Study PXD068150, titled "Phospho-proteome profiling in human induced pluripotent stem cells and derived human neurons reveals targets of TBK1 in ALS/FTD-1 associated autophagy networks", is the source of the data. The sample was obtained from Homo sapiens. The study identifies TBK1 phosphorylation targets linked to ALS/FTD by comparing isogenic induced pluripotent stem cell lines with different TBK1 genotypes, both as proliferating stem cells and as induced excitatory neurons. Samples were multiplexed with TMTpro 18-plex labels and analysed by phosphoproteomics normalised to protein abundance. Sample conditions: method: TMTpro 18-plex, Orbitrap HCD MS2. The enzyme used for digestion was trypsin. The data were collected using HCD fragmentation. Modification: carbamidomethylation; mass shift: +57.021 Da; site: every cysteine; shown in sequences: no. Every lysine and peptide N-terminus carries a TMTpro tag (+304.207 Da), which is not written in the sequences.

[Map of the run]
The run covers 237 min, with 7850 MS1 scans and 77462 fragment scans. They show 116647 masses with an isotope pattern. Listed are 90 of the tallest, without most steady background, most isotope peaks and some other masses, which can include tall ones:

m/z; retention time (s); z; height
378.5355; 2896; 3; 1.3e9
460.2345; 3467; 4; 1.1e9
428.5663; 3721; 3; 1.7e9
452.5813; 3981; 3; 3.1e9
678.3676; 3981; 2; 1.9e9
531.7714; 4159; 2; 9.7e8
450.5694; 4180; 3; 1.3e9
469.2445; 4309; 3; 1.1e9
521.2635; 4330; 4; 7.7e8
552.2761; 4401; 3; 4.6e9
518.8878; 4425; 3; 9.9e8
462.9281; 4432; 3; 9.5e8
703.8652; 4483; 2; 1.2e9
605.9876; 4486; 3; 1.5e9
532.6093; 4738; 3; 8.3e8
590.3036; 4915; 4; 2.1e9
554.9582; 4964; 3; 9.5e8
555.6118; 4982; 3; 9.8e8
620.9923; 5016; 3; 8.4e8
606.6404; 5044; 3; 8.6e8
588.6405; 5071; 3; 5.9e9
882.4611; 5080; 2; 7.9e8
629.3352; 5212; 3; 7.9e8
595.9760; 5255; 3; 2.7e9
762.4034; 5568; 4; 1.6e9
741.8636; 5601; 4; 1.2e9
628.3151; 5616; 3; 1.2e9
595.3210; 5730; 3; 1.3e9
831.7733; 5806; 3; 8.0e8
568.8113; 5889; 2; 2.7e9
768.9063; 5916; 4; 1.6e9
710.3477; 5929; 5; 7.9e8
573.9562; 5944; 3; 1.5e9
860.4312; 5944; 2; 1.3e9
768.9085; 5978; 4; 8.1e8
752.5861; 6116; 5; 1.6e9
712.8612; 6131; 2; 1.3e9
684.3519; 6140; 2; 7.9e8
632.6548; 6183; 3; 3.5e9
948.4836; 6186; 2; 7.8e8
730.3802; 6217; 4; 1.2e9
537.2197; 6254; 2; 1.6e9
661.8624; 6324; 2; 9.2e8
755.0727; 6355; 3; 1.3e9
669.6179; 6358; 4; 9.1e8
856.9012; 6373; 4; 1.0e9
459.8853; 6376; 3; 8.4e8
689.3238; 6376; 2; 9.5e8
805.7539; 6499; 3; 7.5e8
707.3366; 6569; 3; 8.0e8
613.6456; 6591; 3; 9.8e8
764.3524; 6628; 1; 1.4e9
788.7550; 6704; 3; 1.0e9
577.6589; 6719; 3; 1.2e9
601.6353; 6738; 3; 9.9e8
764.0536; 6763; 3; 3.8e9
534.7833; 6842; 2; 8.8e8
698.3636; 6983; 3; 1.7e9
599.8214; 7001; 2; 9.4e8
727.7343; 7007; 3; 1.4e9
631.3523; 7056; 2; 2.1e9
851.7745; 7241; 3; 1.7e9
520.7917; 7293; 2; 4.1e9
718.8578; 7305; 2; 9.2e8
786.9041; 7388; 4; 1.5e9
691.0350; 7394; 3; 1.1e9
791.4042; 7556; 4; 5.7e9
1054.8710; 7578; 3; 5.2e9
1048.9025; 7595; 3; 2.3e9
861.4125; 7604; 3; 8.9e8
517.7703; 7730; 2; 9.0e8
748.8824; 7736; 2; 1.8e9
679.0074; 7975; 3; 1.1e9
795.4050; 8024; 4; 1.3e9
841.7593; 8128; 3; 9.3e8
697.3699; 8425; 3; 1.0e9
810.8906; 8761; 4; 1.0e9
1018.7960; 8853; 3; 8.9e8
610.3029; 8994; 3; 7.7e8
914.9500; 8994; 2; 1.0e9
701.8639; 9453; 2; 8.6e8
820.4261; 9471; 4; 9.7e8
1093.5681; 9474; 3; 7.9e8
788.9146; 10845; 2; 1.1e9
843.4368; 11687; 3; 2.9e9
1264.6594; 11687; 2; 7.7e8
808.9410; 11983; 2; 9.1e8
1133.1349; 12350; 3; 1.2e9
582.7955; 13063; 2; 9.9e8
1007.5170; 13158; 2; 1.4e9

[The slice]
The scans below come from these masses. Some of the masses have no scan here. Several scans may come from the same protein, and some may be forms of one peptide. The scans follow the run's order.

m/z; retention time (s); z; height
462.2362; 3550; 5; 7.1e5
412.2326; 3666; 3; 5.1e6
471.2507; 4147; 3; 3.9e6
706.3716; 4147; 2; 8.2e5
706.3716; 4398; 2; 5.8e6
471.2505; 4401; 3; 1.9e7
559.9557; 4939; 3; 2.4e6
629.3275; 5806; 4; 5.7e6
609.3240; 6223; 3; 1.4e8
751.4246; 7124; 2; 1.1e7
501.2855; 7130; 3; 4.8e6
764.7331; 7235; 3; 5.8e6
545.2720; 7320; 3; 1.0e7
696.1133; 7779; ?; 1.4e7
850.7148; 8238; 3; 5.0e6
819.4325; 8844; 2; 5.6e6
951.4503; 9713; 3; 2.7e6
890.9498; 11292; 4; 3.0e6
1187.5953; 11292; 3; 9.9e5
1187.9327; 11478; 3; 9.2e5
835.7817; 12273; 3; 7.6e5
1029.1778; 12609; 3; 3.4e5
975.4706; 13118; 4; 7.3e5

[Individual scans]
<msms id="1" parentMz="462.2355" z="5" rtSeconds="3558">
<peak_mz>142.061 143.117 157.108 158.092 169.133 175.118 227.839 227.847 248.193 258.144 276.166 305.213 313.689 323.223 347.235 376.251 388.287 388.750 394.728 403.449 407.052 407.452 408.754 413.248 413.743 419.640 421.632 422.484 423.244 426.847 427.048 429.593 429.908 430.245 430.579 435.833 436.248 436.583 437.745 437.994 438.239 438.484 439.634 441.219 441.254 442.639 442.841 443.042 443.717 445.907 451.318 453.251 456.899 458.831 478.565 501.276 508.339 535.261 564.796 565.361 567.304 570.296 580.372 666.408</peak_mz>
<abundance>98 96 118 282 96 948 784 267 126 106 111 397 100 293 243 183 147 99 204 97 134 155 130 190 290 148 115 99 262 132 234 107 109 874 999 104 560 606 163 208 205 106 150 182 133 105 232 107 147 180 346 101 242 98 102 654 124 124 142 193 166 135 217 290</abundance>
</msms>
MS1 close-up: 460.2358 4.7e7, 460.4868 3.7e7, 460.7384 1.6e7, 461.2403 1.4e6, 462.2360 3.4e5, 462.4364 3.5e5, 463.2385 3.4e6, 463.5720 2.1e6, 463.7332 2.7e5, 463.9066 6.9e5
Fragment assignments: no ion series assigned
Candidate peptides: unassigned

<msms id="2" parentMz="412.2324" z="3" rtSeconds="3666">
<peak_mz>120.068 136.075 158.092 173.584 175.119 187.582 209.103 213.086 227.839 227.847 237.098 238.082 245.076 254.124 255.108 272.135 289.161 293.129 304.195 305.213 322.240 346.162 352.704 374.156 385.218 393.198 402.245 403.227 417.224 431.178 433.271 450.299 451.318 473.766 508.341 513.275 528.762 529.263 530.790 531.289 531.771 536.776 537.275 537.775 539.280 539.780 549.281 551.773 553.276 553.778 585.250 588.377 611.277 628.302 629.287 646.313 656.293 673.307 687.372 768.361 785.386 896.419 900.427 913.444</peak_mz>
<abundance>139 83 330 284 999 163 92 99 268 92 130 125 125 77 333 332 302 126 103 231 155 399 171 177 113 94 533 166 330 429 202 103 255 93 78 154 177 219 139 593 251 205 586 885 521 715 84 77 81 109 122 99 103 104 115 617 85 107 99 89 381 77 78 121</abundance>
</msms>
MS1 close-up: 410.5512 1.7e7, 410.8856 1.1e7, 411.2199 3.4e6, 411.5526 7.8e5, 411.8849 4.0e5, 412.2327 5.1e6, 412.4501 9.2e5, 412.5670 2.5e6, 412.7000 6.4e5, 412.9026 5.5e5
Fragment assignments:
y1 +R	175.119
y2 +N	289.161
y3 +L	402.245
y4 +E	531.289
y5 +D	646.313
b1 +Q	433.271
b3^2+ +RD	352.704
b4^2+ +E	417.224
b5^2+ +L	473.766
b6^2+ +N	530.790
y1-NH3	158.092
y2-NH3	272.135
y3-NH3	385.218
y4-H2O	513.275
y5-H2O	628.302
y5-NH3	629.287
y6-NH3	785.386
y6-NH3^2+	393.198
b3-NH3	687.372
whole tag	305.213
Candidate peptides:
1. QRDELNR (confidence 99%)

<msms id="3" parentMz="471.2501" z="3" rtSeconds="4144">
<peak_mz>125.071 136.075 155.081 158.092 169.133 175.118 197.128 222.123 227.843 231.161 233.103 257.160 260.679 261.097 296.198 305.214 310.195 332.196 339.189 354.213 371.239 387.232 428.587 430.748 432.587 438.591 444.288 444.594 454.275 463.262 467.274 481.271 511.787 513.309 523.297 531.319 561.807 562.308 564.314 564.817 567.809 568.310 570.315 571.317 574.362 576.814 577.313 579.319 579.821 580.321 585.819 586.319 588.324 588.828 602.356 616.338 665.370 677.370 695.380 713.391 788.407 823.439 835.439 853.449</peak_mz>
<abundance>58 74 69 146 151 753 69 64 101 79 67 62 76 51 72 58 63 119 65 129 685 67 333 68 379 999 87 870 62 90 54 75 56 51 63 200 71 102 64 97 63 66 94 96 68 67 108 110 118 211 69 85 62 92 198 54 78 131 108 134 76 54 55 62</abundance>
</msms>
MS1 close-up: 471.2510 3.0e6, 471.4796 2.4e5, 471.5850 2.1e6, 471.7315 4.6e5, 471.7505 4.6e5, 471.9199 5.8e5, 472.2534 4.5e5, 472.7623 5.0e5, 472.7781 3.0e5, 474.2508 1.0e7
Fragment assignments:
y1 +R	175.118
y3 +PV	371.239
b1^2+ +R	231.161
b3^2+ +SA	310.195
b5^2+ +PG	387.232
b6^2+ +S	430.748
y1-NH3	158.092
y2-NH3	257.160
y3-NH3	354.213
y4-H3PO4	454.275
y7-H3PO4	695.380
y9-H3PO4	853.449
b2-NH3	531.319
b3-NH3	602.356
precursor-H3PO4^3+	438.591
int PG	155.081
int PV-CO	169.133
int PV	197.128
whole tag	305.214
Candidate peptides:
1. RSAPGST[Phospho]PVR (confidence 95%)

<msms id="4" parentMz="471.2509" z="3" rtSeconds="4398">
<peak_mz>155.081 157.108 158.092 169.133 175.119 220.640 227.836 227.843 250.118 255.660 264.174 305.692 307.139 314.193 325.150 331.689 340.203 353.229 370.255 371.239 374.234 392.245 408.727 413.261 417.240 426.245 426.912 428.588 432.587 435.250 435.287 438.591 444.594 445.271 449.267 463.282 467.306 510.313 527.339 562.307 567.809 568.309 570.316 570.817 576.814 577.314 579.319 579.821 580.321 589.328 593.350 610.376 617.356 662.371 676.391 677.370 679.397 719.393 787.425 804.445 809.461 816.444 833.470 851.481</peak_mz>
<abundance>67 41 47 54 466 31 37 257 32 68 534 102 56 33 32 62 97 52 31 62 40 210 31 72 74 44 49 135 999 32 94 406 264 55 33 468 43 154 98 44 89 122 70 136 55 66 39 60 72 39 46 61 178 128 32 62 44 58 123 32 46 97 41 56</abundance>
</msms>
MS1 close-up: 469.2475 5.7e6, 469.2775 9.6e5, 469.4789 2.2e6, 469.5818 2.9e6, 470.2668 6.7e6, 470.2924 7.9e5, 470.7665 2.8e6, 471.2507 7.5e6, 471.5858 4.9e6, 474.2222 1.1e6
Fragment assignments:
y1 +R	175.119
y4 +PVR	527.339
y4^2+	264.174
b1 +S	392.245
b2 +A	463.282
b4 +PG	617.356
y1-H2O	157.108
y1-NH3	158.092
y2-NH3	314.193
y3-NH3	413.261
y4-NH3	510.313
y4-NH3^2+	255.660
y5-H3PO4	610.376
y5-H3PO4^2+	305.692
y8-H3PO4	851.481
y8-H3PO4^2+	426.245
b2-H2O	445.271
b6-H3PO4	787.425
a2	435.287
precursor-H3PO4^3+	438.591
int PG	155.081
int PVR	353.229
Candidate peptides:
1. SAPGST[Phospho]PVRR (confidence 95%)

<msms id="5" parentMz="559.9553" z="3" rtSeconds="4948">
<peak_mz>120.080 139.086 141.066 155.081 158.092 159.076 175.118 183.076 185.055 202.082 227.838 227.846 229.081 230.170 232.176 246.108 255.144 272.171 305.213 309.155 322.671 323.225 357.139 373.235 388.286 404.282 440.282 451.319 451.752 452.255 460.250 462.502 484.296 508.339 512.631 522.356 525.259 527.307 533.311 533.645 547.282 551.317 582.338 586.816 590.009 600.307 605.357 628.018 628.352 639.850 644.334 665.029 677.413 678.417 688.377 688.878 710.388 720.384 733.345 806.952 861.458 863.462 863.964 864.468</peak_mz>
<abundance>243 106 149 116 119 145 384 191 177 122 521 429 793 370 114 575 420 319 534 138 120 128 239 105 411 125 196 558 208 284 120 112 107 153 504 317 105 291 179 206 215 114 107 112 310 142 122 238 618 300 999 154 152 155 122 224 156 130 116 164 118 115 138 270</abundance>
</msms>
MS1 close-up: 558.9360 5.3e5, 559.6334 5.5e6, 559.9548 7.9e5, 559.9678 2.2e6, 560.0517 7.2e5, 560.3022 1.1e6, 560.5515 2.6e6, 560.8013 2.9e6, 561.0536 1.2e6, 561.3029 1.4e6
Fragment assignments: no ion series assigned
Candidate peptides: unidentified

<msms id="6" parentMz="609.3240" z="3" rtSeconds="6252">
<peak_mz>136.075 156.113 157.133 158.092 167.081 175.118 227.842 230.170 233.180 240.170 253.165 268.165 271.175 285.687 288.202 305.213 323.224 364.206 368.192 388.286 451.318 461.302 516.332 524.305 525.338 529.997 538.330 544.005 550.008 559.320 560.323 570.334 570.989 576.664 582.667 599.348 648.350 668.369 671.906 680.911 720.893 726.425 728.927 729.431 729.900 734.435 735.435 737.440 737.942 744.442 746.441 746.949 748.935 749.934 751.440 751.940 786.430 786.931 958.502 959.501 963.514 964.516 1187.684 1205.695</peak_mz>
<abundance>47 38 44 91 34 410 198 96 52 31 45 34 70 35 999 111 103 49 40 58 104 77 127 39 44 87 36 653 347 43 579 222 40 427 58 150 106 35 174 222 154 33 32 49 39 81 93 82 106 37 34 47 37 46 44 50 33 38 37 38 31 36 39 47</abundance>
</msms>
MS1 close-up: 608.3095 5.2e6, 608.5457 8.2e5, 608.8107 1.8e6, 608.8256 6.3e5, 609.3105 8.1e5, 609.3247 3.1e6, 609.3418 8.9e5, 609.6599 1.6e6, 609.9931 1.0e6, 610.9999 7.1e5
Fragment assignments: no ion series assigned
Candidate peptides: no reliable match

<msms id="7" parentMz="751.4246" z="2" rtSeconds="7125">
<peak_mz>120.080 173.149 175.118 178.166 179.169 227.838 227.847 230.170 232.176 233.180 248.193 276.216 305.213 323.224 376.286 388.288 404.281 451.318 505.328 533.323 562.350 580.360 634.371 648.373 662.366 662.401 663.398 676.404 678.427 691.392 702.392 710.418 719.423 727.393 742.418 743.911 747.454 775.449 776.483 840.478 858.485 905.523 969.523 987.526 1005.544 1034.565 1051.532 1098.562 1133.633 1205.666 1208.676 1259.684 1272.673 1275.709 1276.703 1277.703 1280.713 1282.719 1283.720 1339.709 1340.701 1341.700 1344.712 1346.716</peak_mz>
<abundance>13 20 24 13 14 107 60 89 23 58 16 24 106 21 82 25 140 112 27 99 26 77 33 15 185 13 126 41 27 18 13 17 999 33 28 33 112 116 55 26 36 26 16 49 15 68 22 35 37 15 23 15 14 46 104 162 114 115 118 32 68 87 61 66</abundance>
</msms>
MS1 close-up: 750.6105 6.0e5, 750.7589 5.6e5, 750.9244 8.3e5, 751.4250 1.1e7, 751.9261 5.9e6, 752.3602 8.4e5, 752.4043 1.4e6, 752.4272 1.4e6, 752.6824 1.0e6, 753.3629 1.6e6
Fragment assignments:
y1 +K	451.318
y2 +E	580.360
y3 +M[Oxidation]	727.393
y4 +I	840.478
y5 +E	969.523
y6 +E	1098.562
b1 +V	404.281
b2 +E	533.323
b3 +E	662.366
b4 +I	775.449
b6 +M[Oxidation]E	1051.532
y2-H2O	562.350
y3-CH4SO	663.398
y4-CH4SO	776.483
y5-CH4SO	905.523
y6-CH4SO	1034.565
b5-CH4SO	858.485
b6-CH4SO	987.526
a1	376.286
a2	505.328
a3	634.371
a4	747.454
precursor-CH4SO^2+	719.423
precursor-H2O^2+	742.418
whole tag	305.213
Candidate peptides:
1. VEEIM[Oxidation]EK (confidence 99%)

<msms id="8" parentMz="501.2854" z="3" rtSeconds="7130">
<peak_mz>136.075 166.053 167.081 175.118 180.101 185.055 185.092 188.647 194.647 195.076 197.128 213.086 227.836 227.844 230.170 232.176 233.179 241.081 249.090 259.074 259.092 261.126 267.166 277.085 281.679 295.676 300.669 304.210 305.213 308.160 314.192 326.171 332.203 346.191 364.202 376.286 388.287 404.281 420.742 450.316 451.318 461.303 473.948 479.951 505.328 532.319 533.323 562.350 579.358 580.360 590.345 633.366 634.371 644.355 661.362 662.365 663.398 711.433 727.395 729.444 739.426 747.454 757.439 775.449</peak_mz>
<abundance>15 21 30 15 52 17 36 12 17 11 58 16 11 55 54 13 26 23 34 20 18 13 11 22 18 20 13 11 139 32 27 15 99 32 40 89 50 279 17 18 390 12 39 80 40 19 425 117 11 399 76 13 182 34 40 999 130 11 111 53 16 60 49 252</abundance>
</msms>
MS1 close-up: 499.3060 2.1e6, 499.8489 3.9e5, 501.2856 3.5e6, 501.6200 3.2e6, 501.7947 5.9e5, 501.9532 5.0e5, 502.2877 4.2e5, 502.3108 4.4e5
The same neutral mass as scan 7, in a different charge state and at about the same time. Recurring here: scan 7's b1, b2, b3, b4, y1, y2 and y3.
Fragment assignments:
y1 +K	451.318
y2 +E	580.360
y3 +M[Oxidation]	727.395
y3^2+	364.202
y4^2+ +I	420.742
b1 +V	404.281
b2 +E	533.323
b3 +E	662.365
b4 +I	775.449
y2-H2O	562.350
y2-H2O^2+	281.679
y3-CH4SO	663.398
y3-CH4SO^2+	332.203
b3-H2O	644.355
b4-H2O	757.439
a1	376.286
a2	505.328
a3	634.371
a4	747.454
precursor-CH4SO^3+	479.951
int EE-H2O	241.081
int M[Oxidation]E-CO	249.090
int M[Oxidation]E-H2O	259.074
int EE	259.092
int IM[Oxidation]	261.126
int M[Oxidation]E	277.085
whole tag	305.213
Candidate peptides:
1. VEEIM[Oxidation]EK (confidence 99%)

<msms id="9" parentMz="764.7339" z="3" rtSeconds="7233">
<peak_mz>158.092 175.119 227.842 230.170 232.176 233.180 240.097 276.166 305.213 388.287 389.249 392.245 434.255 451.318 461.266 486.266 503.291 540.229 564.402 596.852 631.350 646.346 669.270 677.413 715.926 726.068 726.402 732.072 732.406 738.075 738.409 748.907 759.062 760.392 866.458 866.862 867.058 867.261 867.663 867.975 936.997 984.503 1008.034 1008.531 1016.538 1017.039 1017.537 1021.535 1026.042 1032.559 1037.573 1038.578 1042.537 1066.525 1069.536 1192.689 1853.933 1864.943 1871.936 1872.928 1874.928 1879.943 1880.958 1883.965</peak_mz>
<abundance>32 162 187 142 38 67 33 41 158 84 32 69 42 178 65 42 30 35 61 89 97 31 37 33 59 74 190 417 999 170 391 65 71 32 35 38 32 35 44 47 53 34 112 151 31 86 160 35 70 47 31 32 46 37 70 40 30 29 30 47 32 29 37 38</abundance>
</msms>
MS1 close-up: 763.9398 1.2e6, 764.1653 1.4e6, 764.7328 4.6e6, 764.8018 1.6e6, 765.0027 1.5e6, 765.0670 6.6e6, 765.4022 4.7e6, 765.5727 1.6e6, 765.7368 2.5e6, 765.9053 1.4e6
Fragment assignments:
y1 +R	175.119
y2 +T	276.166
y3 +L	389.249
y4 +N	503.291
y5 +Q	631.350
y6 +E	760.392
y7 +K	1192.689
y7^2+	596.852
b1 +S	392.245
y1-NH3	158.092
y4-NH3	486.266
b2-H3PO4	461.266
b4-H3PO4	646.346
precursor-H3PO4^3+	732.072
precursor-NH3^3+	759.062
whole tag	305.213
precursor-H3PO4^3+ 13C	732.406
Candidate peptides:
1. SS[Phospho]QGLQDKEQNLTR (confidence 98%)

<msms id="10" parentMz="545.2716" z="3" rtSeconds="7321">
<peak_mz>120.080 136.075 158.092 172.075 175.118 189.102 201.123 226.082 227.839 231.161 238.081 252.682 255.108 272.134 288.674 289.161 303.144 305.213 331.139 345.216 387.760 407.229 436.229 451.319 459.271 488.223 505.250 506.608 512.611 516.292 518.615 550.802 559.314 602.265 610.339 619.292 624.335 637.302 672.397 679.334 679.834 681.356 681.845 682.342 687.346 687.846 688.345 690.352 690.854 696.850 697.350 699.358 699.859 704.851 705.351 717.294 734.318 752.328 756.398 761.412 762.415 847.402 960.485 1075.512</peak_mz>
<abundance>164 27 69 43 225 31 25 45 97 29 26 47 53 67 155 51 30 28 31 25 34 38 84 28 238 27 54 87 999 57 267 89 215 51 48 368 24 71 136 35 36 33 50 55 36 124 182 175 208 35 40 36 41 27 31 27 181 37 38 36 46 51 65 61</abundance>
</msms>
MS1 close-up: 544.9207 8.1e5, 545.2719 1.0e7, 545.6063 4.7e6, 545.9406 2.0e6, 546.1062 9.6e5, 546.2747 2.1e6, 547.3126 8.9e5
Fragment assignments:
y1 +R	175.118
y2 +N	289.161
y3 +F	436.229
b1^2+ +R	231.161
b2^2+ +D	288.674
b3^2+ +L	345.216
b5^2+ +ID	459.271
b6^2+ +N	516.292
y1-NH3	158.092
y2-NH3	272.134
y4-H3PO4	505.250
y5-H3PO4	619.292
y6-H3PO4	734.318
y7-H3PO4	847.402
y8-H3PO4	960.485
y9-H3PO4	1075.512
b2-NH3	559.314
b3-NH3	672.397
b7-H3PO4^2+	550.802
b8-H3PO4^2+	624.335
b9-H3PO4^2+	681.356
precursor-H3PO4^3+	512.611
immonium F	120.080
whole tag	305.213
Candidate peptides:
1. RDLIDNS[Phospho]FNR (confidence 99%)

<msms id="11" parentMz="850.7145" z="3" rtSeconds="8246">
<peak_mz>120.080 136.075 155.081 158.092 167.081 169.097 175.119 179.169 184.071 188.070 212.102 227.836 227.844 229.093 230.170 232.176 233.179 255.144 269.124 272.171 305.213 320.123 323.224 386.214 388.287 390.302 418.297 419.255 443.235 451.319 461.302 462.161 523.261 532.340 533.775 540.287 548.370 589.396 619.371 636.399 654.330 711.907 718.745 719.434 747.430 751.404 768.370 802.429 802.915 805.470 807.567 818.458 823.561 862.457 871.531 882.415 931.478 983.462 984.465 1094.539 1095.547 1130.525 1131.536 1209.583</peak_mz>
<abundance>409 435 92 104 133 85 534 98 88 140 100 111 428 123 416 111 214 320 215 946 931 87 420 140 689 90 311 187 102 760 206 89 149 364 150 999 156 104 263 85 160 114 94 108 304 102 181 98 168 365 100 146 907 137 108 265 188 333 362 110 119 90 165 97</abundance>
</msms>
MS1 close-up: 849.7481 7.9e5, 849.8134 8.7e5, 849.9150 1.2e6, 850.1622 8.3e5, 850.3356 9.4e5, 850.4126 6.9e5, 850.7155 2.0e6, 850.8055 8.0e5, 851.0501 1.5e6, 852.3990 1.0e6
Fragment assignments:
y1 +R	175.119
y2 +P	272.171
y3 +N	386.214
y4 +G	443.235
y5 +P	540.287
y6 +N	654.330
y7 +N	768.370
y8 +N	882.415
y9 +T	983.462
y10 +F	1130.525
b1 +L	418.297
b2 +N	532.340
b3 +S	619.371
b4 +Q	747.430
b5 +D	862.457
y1-NH3	158.092
y2-NH3	255.144
y5-NH3	523.261
b6-H3PO4	931.478
b7-H3PO4	1094.539
a1	390.302
a4	719.434
int PG	155.081
int NP	212.102
int NN	229.093
int NPG	269.124
immonium F	120.080
immonium Y	136.075
whole tag	305.213
y9 13C	984.465
b7-H3PO4 13C	1095.547
Candidate peptides:
1. LNSQDS[Phospho]YNNFTNNNPGNPR (confidence 95%)

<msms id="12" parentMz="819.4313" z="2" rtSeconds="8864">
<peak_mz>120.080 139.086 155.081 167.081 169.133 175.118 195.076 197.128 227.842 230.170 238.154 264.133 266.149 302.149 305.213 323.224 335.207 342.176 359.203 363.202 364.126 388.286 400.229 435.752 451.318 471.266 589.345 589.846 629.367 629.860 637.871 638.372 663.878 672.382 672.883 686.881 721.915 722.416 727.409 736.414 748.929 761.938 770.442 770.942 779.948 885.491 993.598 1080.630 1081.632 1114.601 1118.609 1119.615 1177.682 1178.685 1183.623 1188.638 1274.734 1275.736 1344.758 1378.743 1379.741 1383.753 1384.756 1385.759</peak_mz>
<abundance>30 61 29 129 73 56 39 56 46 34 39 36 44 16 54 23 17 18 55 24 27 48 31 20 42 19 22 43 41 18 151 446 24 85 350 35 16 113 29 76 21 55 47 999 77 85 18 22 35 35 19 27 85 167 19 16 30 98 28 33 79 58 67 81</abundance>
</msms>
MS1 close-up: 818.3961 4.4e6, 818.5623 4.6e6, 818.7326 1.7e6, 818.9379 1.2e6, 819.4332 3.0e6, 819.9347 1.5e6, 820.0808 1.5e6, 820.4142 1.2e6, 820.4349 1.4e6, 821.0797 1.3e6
Fragment assignments: no ion series assigned
Candidate peptides: unknown

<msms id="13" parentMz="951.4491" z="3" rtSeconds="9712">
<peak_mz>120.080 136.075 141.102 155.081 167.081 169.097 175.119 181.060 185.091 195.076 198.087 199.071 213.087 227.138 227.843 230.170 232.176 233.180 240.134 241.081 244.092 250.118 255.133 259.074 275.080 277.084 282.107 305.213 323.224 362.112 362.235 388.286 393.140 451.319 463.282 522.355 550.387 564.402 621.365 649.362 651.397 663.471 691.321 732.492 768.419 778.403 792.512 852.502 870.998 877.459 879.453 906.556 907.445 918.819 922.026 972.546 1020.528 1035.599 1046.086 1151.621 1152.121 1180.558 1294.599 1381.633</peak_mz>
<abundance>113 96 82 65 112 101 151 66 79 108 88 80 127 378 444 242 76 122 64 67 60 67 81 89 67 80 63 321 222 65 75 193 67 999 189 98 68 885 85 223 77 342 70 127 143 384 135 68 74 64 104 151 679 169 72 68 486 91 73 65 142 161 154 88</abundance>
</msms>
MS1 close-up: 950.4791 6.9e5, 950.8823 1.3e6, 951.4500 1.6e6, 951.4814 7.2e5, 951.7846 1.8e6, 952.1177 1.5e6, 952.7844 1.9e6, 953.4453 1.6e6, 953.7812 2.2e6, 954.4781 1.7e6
Fragment assignments:
y1 +K	451.319
y2 +L	564.402
y3 +V	663.471
y4 +E	792.512
y5 +N	906.556
y6 +E	1035.599
b1 +G	362.235
b2 +T	463.282
b3 +W	649.362
b4 +E	778.403
b5 +E	907.445
b6 +L	1020.528
b7 +C	1180.558
b8 +N	1294.599
b9 +S	1381.633
a3	621.365
a5	879.453
int EN	244.092
int EM[Oxidation]-H2O	259.074
int CN	275.080
int EM[Oxidation]	277.084
int CNS	362.112
whole tag	305.213
Candidate peptides:
1. GTWEELCNSCEM[Oxidation]ENEVLK (confidence 99%)

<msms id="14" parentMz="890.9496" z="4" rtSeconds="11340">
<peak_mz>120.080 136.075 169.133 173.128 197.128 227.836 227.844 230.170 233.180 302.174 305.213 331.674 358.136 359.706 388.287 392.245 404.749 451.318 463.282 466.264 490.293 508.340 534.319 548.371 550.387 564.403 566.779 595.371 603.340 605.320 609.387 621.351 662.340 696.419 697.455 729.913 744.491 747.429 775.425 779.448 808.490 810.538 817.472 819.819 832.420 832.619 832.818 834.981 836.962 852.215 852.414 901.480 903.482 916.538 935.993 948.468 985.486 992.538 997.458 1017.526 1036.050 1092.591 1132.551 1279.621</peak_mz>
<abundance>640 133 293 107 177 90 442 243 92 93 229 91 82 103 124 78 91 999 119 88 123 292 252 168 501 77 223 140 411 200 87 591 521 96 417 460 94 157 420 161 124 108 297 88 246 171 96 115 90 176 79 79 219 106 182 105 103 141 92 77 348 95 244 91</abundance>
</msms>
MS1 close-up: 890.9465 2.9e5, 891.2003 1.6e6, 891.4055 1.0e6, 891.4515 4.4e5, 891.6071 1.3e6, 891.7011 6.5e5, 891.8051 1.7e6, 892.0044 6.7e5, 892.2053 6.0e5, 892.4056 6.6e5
Fragment assignments:
y1 +K	451.318
y2 +G	508.340
y3 +T	609.387
y4 +S	696.419
y9^2+	603.340
y11^2+ +PR	729.913
y12^2+ +V	779.448
y13^2+ +D	836.962
y14^2+ +E	901.480
b2 +GQ	490.293
b3 +D	605.320
b4 +G	662.340
b5 +L	775.425
b6 +Q	903.482
b7 +N	1017.526
b8 +D	1132.551
b9 +F	1279.621
y15-H3PO4^2+	935.993
y16-H3PO4^2+	992.538
y17-H3PO4^2+	1036.050
y18-H3PO4^2+	1092.591
a5	747.429
int VP-CO	169.133
int VP	197.128
int QND	358.136
immonium F	120.080
whole tag	305.213
Candidate peptides:
1. GQDGLQNDFLSIS[Phospho]EDVPRPPDTVSTGK (confidence 95%)

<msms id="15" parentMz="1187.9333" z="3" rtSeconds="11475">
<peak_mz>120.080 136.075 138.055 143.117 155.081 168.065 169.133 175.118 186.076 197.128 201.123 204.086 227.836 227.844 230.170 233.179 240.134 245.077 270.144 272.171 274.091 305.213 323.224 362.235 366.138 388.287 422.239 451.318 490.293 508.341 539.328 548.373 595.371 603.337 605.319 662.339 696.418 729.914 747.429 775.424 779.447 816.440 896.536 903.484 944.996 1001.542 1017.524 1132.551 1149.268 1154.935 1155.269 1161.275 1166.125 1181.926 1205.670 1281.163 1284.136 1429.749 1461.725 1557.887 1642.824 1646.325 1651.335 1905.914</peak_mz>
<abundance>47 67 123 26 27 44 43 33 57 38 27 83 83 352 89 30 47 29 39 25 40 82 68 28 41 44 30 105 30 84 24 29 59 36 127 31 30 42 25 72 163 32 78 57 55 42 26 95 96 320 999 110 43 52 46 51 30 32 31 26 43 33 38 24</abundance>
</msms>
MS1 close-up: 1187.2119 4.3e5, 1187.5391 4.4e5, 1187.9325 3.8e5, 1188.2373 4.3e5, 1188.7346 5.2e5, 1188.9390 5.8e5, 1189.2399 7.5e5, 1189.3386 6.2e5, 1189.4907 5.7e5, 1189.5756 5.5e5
Fragment assignments:
y1 +K	451.318
y2 +G	508.341
y4 +ST	696.418
y6 +TV	896.536
y9 +PPD	1205.670
y9^2+	603.337
y11^2+ +PR	729.914
y12 +V	1557.887
y12^2+	779.447
y15^2+ +SED	944.996
y16^2+ +I	1001.542
b1 +G	362.235
b2 +Q	490.293
b3 +D	605.319
b4 +G	662.339
b5 +L	775.424
b6 +Q	903.484
b7 +N	1017.524
b8 +D	1132.551
y19-H3PO4^2+	1166.125
y24-H3PO4^2+	1429.749
b11-H3PO4	1461.725
b15-H3PO4	1905.914
b21-H3PO4^2+	1284.136
a5	747.429
precursor-H3PO4^3+	1154.935
precursor-NH3^3+	1181.926
immonium F	120.080
whole tag	305.213
precursor-H3PO4^3+ 13C	1155.269
Candidate peptides:
1. GQDGLQNDFLS[Phospho]ISEDVPRPPDTVSTGK selected as M+1 (confidence 95%)

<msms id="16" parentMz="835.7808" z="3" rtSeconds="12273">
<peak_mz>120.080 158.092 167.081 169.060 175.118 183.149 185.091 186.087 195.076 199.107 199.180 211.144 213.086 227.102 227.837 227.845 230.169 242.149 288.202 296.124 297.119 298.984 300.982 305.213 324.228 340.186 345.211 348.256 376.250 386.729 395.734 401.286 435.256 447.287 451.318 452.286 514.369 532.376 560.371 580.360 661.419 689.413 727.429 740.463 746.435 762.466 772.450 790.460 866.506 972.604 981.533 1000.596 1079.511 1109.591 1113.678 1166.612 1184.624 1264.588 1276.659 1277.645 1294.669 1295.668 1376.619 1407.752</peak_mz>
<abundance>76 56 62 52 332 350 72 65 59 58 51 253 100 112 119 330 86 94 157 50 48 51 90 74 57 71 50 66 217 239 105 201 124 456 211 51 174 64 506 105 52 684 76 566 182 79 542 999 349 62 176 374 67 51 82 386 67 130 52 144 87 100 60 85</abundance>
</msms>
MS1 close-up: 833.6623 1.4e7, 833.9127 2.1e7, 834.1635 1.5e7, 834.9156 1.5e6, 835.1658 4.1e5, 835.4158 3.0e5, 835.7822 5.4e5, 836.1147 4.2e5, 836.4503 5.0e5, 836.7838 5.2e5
Fragment assignments:
y1 +R	175.118
y2 +I	288.202
y3 +L	401.286
y4 +L	514.369
y6 +PE	740.463
y9 +DGS[Phospho]	1079.511
y11 +GQ	1264.588
b1 +A	376.250
b2 +A	447.287
b3 +L	560.371
b4 +E	689.413
b5 +T	790.460
b7 +PI	1000.596
b8 +I	1113.678
y1-NH3	158.092
y8-H3PO4	866.506
y9-H3PO4	981.533
y10-H3PO4	1109.591
y11-H3PO4	1166.612
y12-H3PO4	1294.669
y13-H3PO4	1407.752
b5-H2O	772.450
a1	348.256
a3	532.376
a4	661.419
a5	762.466
a7	972.604
int PI-CO	183.149
int QG	186.087
int TP	199.107
int PI	211.144
int PE	227.102
int IQ	242.149
int PII	324.228
int PEL	340.186
int PIIQ	452.286
whole tag	305.213
y12-H3PO4 13C	1295.668
Candidate peptides:
1. AALETPIIQGQDGS[Phospho]PELLIR (confidence 99%)

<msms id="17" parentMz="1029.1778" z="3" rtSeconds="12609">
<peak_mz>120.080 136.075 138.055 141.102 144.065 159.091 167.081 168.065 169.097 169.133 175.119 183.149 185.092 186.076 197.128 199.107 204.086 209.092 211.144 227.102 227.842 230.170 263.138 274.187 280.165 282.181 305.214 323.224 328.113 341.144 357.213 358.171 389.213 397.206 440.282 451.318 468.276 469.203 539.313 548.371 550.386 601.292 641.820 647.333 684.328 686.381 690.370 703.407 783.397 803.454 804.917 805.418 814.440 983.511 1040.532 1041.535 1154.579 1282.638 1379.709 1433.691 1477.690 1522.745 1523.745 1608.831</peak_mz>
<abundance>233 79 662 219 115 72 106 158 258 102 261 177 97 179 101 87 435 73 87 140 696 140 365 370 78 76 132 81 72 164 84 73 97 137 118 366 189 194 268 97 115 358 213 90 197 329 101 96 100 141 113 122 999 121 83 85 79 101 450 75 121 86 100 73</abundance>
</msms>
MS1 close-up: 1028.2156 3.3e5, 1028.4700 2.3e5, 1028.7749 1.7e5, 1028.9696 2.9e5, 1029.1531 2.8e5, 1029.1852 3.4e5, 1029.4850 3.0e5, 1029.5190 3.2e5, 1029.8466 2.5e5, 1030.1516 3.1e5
Fragment assignments:
y1 +R	175.119
y2 +V	274.187
y3 +D	389.213
y5 +PD	601.292
y13	1477.690
b1 +Y	468.276
b2 +A	539.313
b3 +F	686.381
b4 +Q	814.440
b6 +PE	1040.532
b7 +N	1154.579
b8 +Q	1282.638
b11 +INV	1608.831
y6-H3PO4	684.328
y7-H3PO4	783.397
y9-H3PO4	983.511
y13-H3PO4	1379.709
a1	440.282
int PA-CO	141.102
int PA	169.097
int VP-CO	169.133
int VP	197.128
int PE-CO	199.107
int PE-H2O	209.092
int PE	227.102
int PAL	282.181
int PDD	328.113
int PEN	341.144
int PALD	397.206
int QPEN	469.203
immonium F	120.080
immonium Y	136.075
whole tag	305.214
b6 13C	1041.535
Candidate peptides:
1. YAFQPENQINVPALDTVVT[Phospho]PDDVR (confidence 99%)

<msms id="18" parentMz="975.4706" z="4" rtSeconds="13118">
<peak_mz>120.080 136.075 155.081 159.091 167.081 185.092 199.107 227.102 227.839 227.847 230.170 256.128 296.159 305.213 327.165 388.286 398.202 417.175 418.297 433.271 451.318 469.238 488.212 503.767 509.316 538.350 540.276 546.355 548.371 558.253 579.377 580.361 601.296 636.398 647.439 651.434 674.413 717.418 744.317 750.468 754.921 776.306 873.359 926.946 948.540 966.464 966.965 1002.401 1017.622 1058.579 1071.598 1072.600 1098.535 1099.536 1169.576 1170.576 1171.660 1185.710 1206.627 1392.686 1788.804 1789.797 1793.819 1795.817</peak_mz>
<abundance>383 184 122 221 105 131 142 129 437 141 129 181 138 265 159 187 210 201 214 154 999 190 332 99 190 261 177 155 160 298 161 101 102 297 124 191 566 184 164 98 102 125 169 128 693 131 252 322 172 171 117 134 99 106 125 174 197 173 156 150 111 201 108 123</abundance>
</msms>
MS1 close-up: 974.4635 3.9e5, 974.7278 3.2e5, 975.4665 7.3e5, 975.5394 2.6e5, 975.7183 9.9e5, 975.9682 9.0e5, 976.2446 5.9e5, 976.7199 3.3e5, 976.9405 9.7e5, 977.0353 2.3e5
Fragment assignments:
y1 +K	451.318
y2 +E	580.361
y3 +H	717.418
b1 +Q	433.271
b2 +L	546.355
b3 +Q	674.413
b7	1058.579
b8 +L	1171.660
int PAS	256.128
immonium W	159.091
whole tag	305.213
Candidate peptides:
1. QLQPASELWS[Phospho]S[Phospho]DGAAGLVGS[Phospho]LQEVTIHEK (confidence 45%)
2. QLQPASELWS[Phospho]SDGAAGLVGS[Phospho]LQEVT[Phospho]IHEK (confidence 10%)
3. QLQPASELWSS[Phospho]DGAAGLVGS[Phospho]LQEVT[Phospho]IHEK (confidence 10%)
4. QLQPASELWS[Phospho]S[Phospho]DGAAGLVGSLQEVT[Phospho]IHEK (confidence 10%)

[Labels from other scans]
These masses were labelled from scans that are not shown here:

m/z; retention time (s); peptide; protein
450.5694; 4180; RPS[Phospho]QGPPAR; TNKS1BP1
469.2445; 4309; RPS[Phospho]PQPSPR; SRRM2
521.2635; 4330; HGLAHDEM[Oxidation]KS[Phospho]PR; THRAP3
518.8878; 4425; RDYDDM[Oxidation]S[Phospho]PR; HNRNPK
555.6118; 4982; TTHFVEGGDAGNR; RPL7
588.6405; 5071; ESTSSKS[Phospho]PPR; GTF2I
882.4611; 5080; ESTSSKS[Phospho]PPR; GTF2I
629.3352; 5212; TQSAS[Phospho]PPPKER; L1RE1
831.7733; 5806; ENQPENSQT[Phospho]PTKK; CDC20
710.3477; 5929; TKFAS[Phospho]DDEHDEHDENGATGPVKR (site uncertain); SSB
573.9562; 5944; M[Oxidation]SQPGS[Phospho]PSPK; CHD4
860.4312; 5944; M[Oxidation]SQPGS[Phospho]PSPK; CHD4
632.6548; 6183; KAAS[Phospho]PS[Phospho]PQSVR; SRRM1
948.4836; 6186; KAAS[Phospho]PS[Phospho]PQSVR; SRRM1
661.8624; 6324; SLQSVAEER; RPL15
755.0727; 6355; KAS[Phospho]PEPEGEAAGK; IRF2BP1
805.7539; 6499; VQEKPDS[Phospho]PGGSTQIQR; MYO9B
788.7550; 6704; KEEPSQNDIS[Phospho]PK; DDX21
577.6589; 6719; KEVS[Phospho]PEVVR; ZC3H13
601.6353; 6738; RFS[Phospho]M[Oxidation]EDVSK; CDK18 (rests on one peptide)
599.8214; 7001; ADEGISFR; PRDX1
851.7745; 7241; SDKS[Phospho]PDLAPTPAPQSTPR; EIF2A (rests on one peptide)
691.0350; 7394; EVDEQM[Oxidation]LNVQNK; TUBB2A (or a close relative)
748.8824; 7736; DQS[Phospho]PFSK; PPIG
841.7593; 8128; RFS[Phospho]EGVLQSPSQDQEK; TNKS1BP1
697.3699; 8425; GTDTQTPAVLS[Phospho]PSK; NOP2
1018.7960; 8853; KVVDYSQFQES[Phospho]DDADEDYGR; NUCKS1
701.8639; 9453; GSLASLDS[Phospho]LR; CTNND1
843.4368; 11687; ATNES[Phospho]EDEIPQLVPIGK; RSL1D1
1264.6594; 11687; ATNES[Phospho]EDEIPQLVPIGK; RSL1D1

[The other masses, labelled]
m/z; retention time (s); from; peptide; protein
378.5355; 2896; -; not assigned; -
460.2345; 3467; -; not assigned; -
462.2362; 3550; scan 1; not assigned; -
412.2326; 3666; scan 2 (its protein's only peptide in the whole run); QRDELNR; PAFAH1B1 (rests on one peptide)
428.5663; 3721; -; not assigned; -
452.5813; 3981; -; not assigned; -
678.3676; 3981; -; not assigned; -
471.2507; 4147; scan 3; RSAPGST[Phospho]PVR; POLE
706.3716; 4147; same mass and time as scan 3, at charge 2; RSAPGST[Phospho]PVR; POLE
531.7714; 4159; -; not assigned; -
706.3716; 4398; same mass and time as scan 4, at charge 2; SAPGST[Phospho]PVRR; POLE
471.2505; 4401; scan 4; SAPGST[Phospho]PVRR; POLE
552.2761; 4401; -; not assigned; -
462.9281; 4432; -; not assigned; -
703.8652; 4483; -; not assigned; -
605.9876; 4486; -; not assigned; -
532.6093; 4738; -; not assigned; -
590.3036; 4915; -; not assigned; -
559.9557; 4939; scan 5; not assigned; -
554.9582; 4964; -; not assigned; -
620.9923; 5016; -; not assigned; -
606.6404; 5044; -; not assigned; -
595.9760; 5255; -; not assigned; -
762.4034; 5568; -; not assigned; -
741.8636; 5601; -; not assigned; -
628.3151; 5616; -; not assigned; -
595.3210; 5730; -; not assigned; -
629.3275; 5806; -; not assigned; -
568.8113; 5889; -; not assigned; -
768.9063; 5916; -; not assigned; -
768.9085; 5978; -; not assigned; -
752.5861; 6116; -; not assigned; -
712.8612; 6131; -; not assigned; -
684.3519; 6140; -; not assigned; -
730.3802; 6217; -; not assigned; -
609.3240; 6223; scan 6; not assigned; -
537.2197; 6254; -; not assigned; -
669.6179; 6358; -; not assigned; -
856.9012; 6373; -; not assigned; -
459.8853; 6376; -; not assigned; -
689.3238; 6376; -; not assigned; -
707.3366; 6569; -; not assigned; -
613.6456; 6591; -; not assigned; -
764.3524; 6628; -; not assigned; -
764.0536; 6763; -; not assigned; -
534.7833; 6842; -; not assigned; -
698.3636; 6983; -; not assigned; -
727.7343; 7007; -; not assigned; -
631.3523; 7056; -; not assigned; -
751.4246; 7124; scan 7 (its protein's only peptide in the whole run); VEEIM[Oxidation]EK; PPM1B (rests on one peptide)
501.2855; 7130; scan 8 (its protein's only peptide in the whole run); VEEIM[Oxidation]EK; PPM1B (rests on one peptide)
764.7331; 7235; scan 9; SS[Phospho]QGLQDKEQNLTR; ZFC3H1
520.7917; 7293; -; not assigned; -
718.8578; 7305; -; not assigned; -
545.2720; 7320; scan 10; RDLIDNS[Phospho]FNR; FTSJ3
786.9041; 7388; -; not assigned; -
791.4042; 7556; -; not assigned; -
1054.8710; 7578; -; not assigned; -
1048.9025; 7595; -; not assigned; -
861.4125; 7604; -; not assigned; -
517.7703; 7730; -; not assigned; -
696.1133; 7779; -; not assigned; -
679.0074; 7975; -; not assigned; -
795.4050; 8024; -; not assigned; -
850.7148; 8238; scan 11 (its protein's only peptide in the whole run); LNSQDS[Phospho]YNNFTNNNPGNPR; BCAS3 (rests on one peptide)
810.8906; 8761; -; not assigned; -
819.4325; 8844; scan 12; not assigned; -
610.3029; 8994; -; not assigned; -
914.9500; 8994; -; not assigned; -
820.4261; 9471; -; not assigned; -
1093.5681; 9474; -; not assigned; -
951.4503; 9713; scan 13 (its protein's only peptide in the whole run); GTWEELCNSCEM[Oxidation]ENEVLK; ACSL3 (rests on one peptide)
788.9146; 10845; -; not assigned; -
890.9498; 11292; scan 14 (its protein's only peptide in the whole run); GQDGLQNDFLSIS[Phospho]EDVPRPPDTVSTGK; PUS7 (rests on one peptide)
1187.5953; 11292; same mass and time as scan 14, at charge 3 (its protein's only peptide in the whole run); GQDGLQNDFLSIS[Phospho]EDVPRPPDTVSTGK; PUS7 (rests on one peptide)
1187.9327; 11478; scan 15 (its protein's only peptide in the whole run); GQDGLQNDFLS[Phospho]ISEDVPRPPDTVSTGK selected as M+1; PUS7 (rests on one peptide)
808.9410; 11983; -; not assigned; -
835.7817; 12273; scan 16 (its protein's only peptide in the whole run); AALETPIIQGQDGS[Phospho]PELLIR; CUL9 (rests on one peptide)
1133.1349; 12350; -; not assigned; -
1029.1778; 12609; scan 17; YAFQPENQINVPALDTVVT[Phospho]PDDVR; ZFC3H1
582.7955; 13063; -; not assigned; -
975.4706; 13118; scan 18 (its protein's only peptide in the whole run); QLQPASELWS[Phospho]S[Phospho]DGAAGLVGS[Phospho]LQEVTIHEK (only a guess); ANAPC1, if the peptide is right (rests on one peptide)
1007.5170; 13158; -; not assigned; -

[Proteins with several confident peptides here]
- Scans 3 and 4: 2 peptides of DNA polymerase epsilon catalytic subunit A (POLE, Q07864). These scans cover residues 2017-2027 of its 2286 residues.
- Scans 9 and 17: 2 peptides of Zinc finger C3H1 domain-containing protein (ZFC3H1, O60293). These scans cover residues 336-349 and 1315-1338 of its 1989 residues.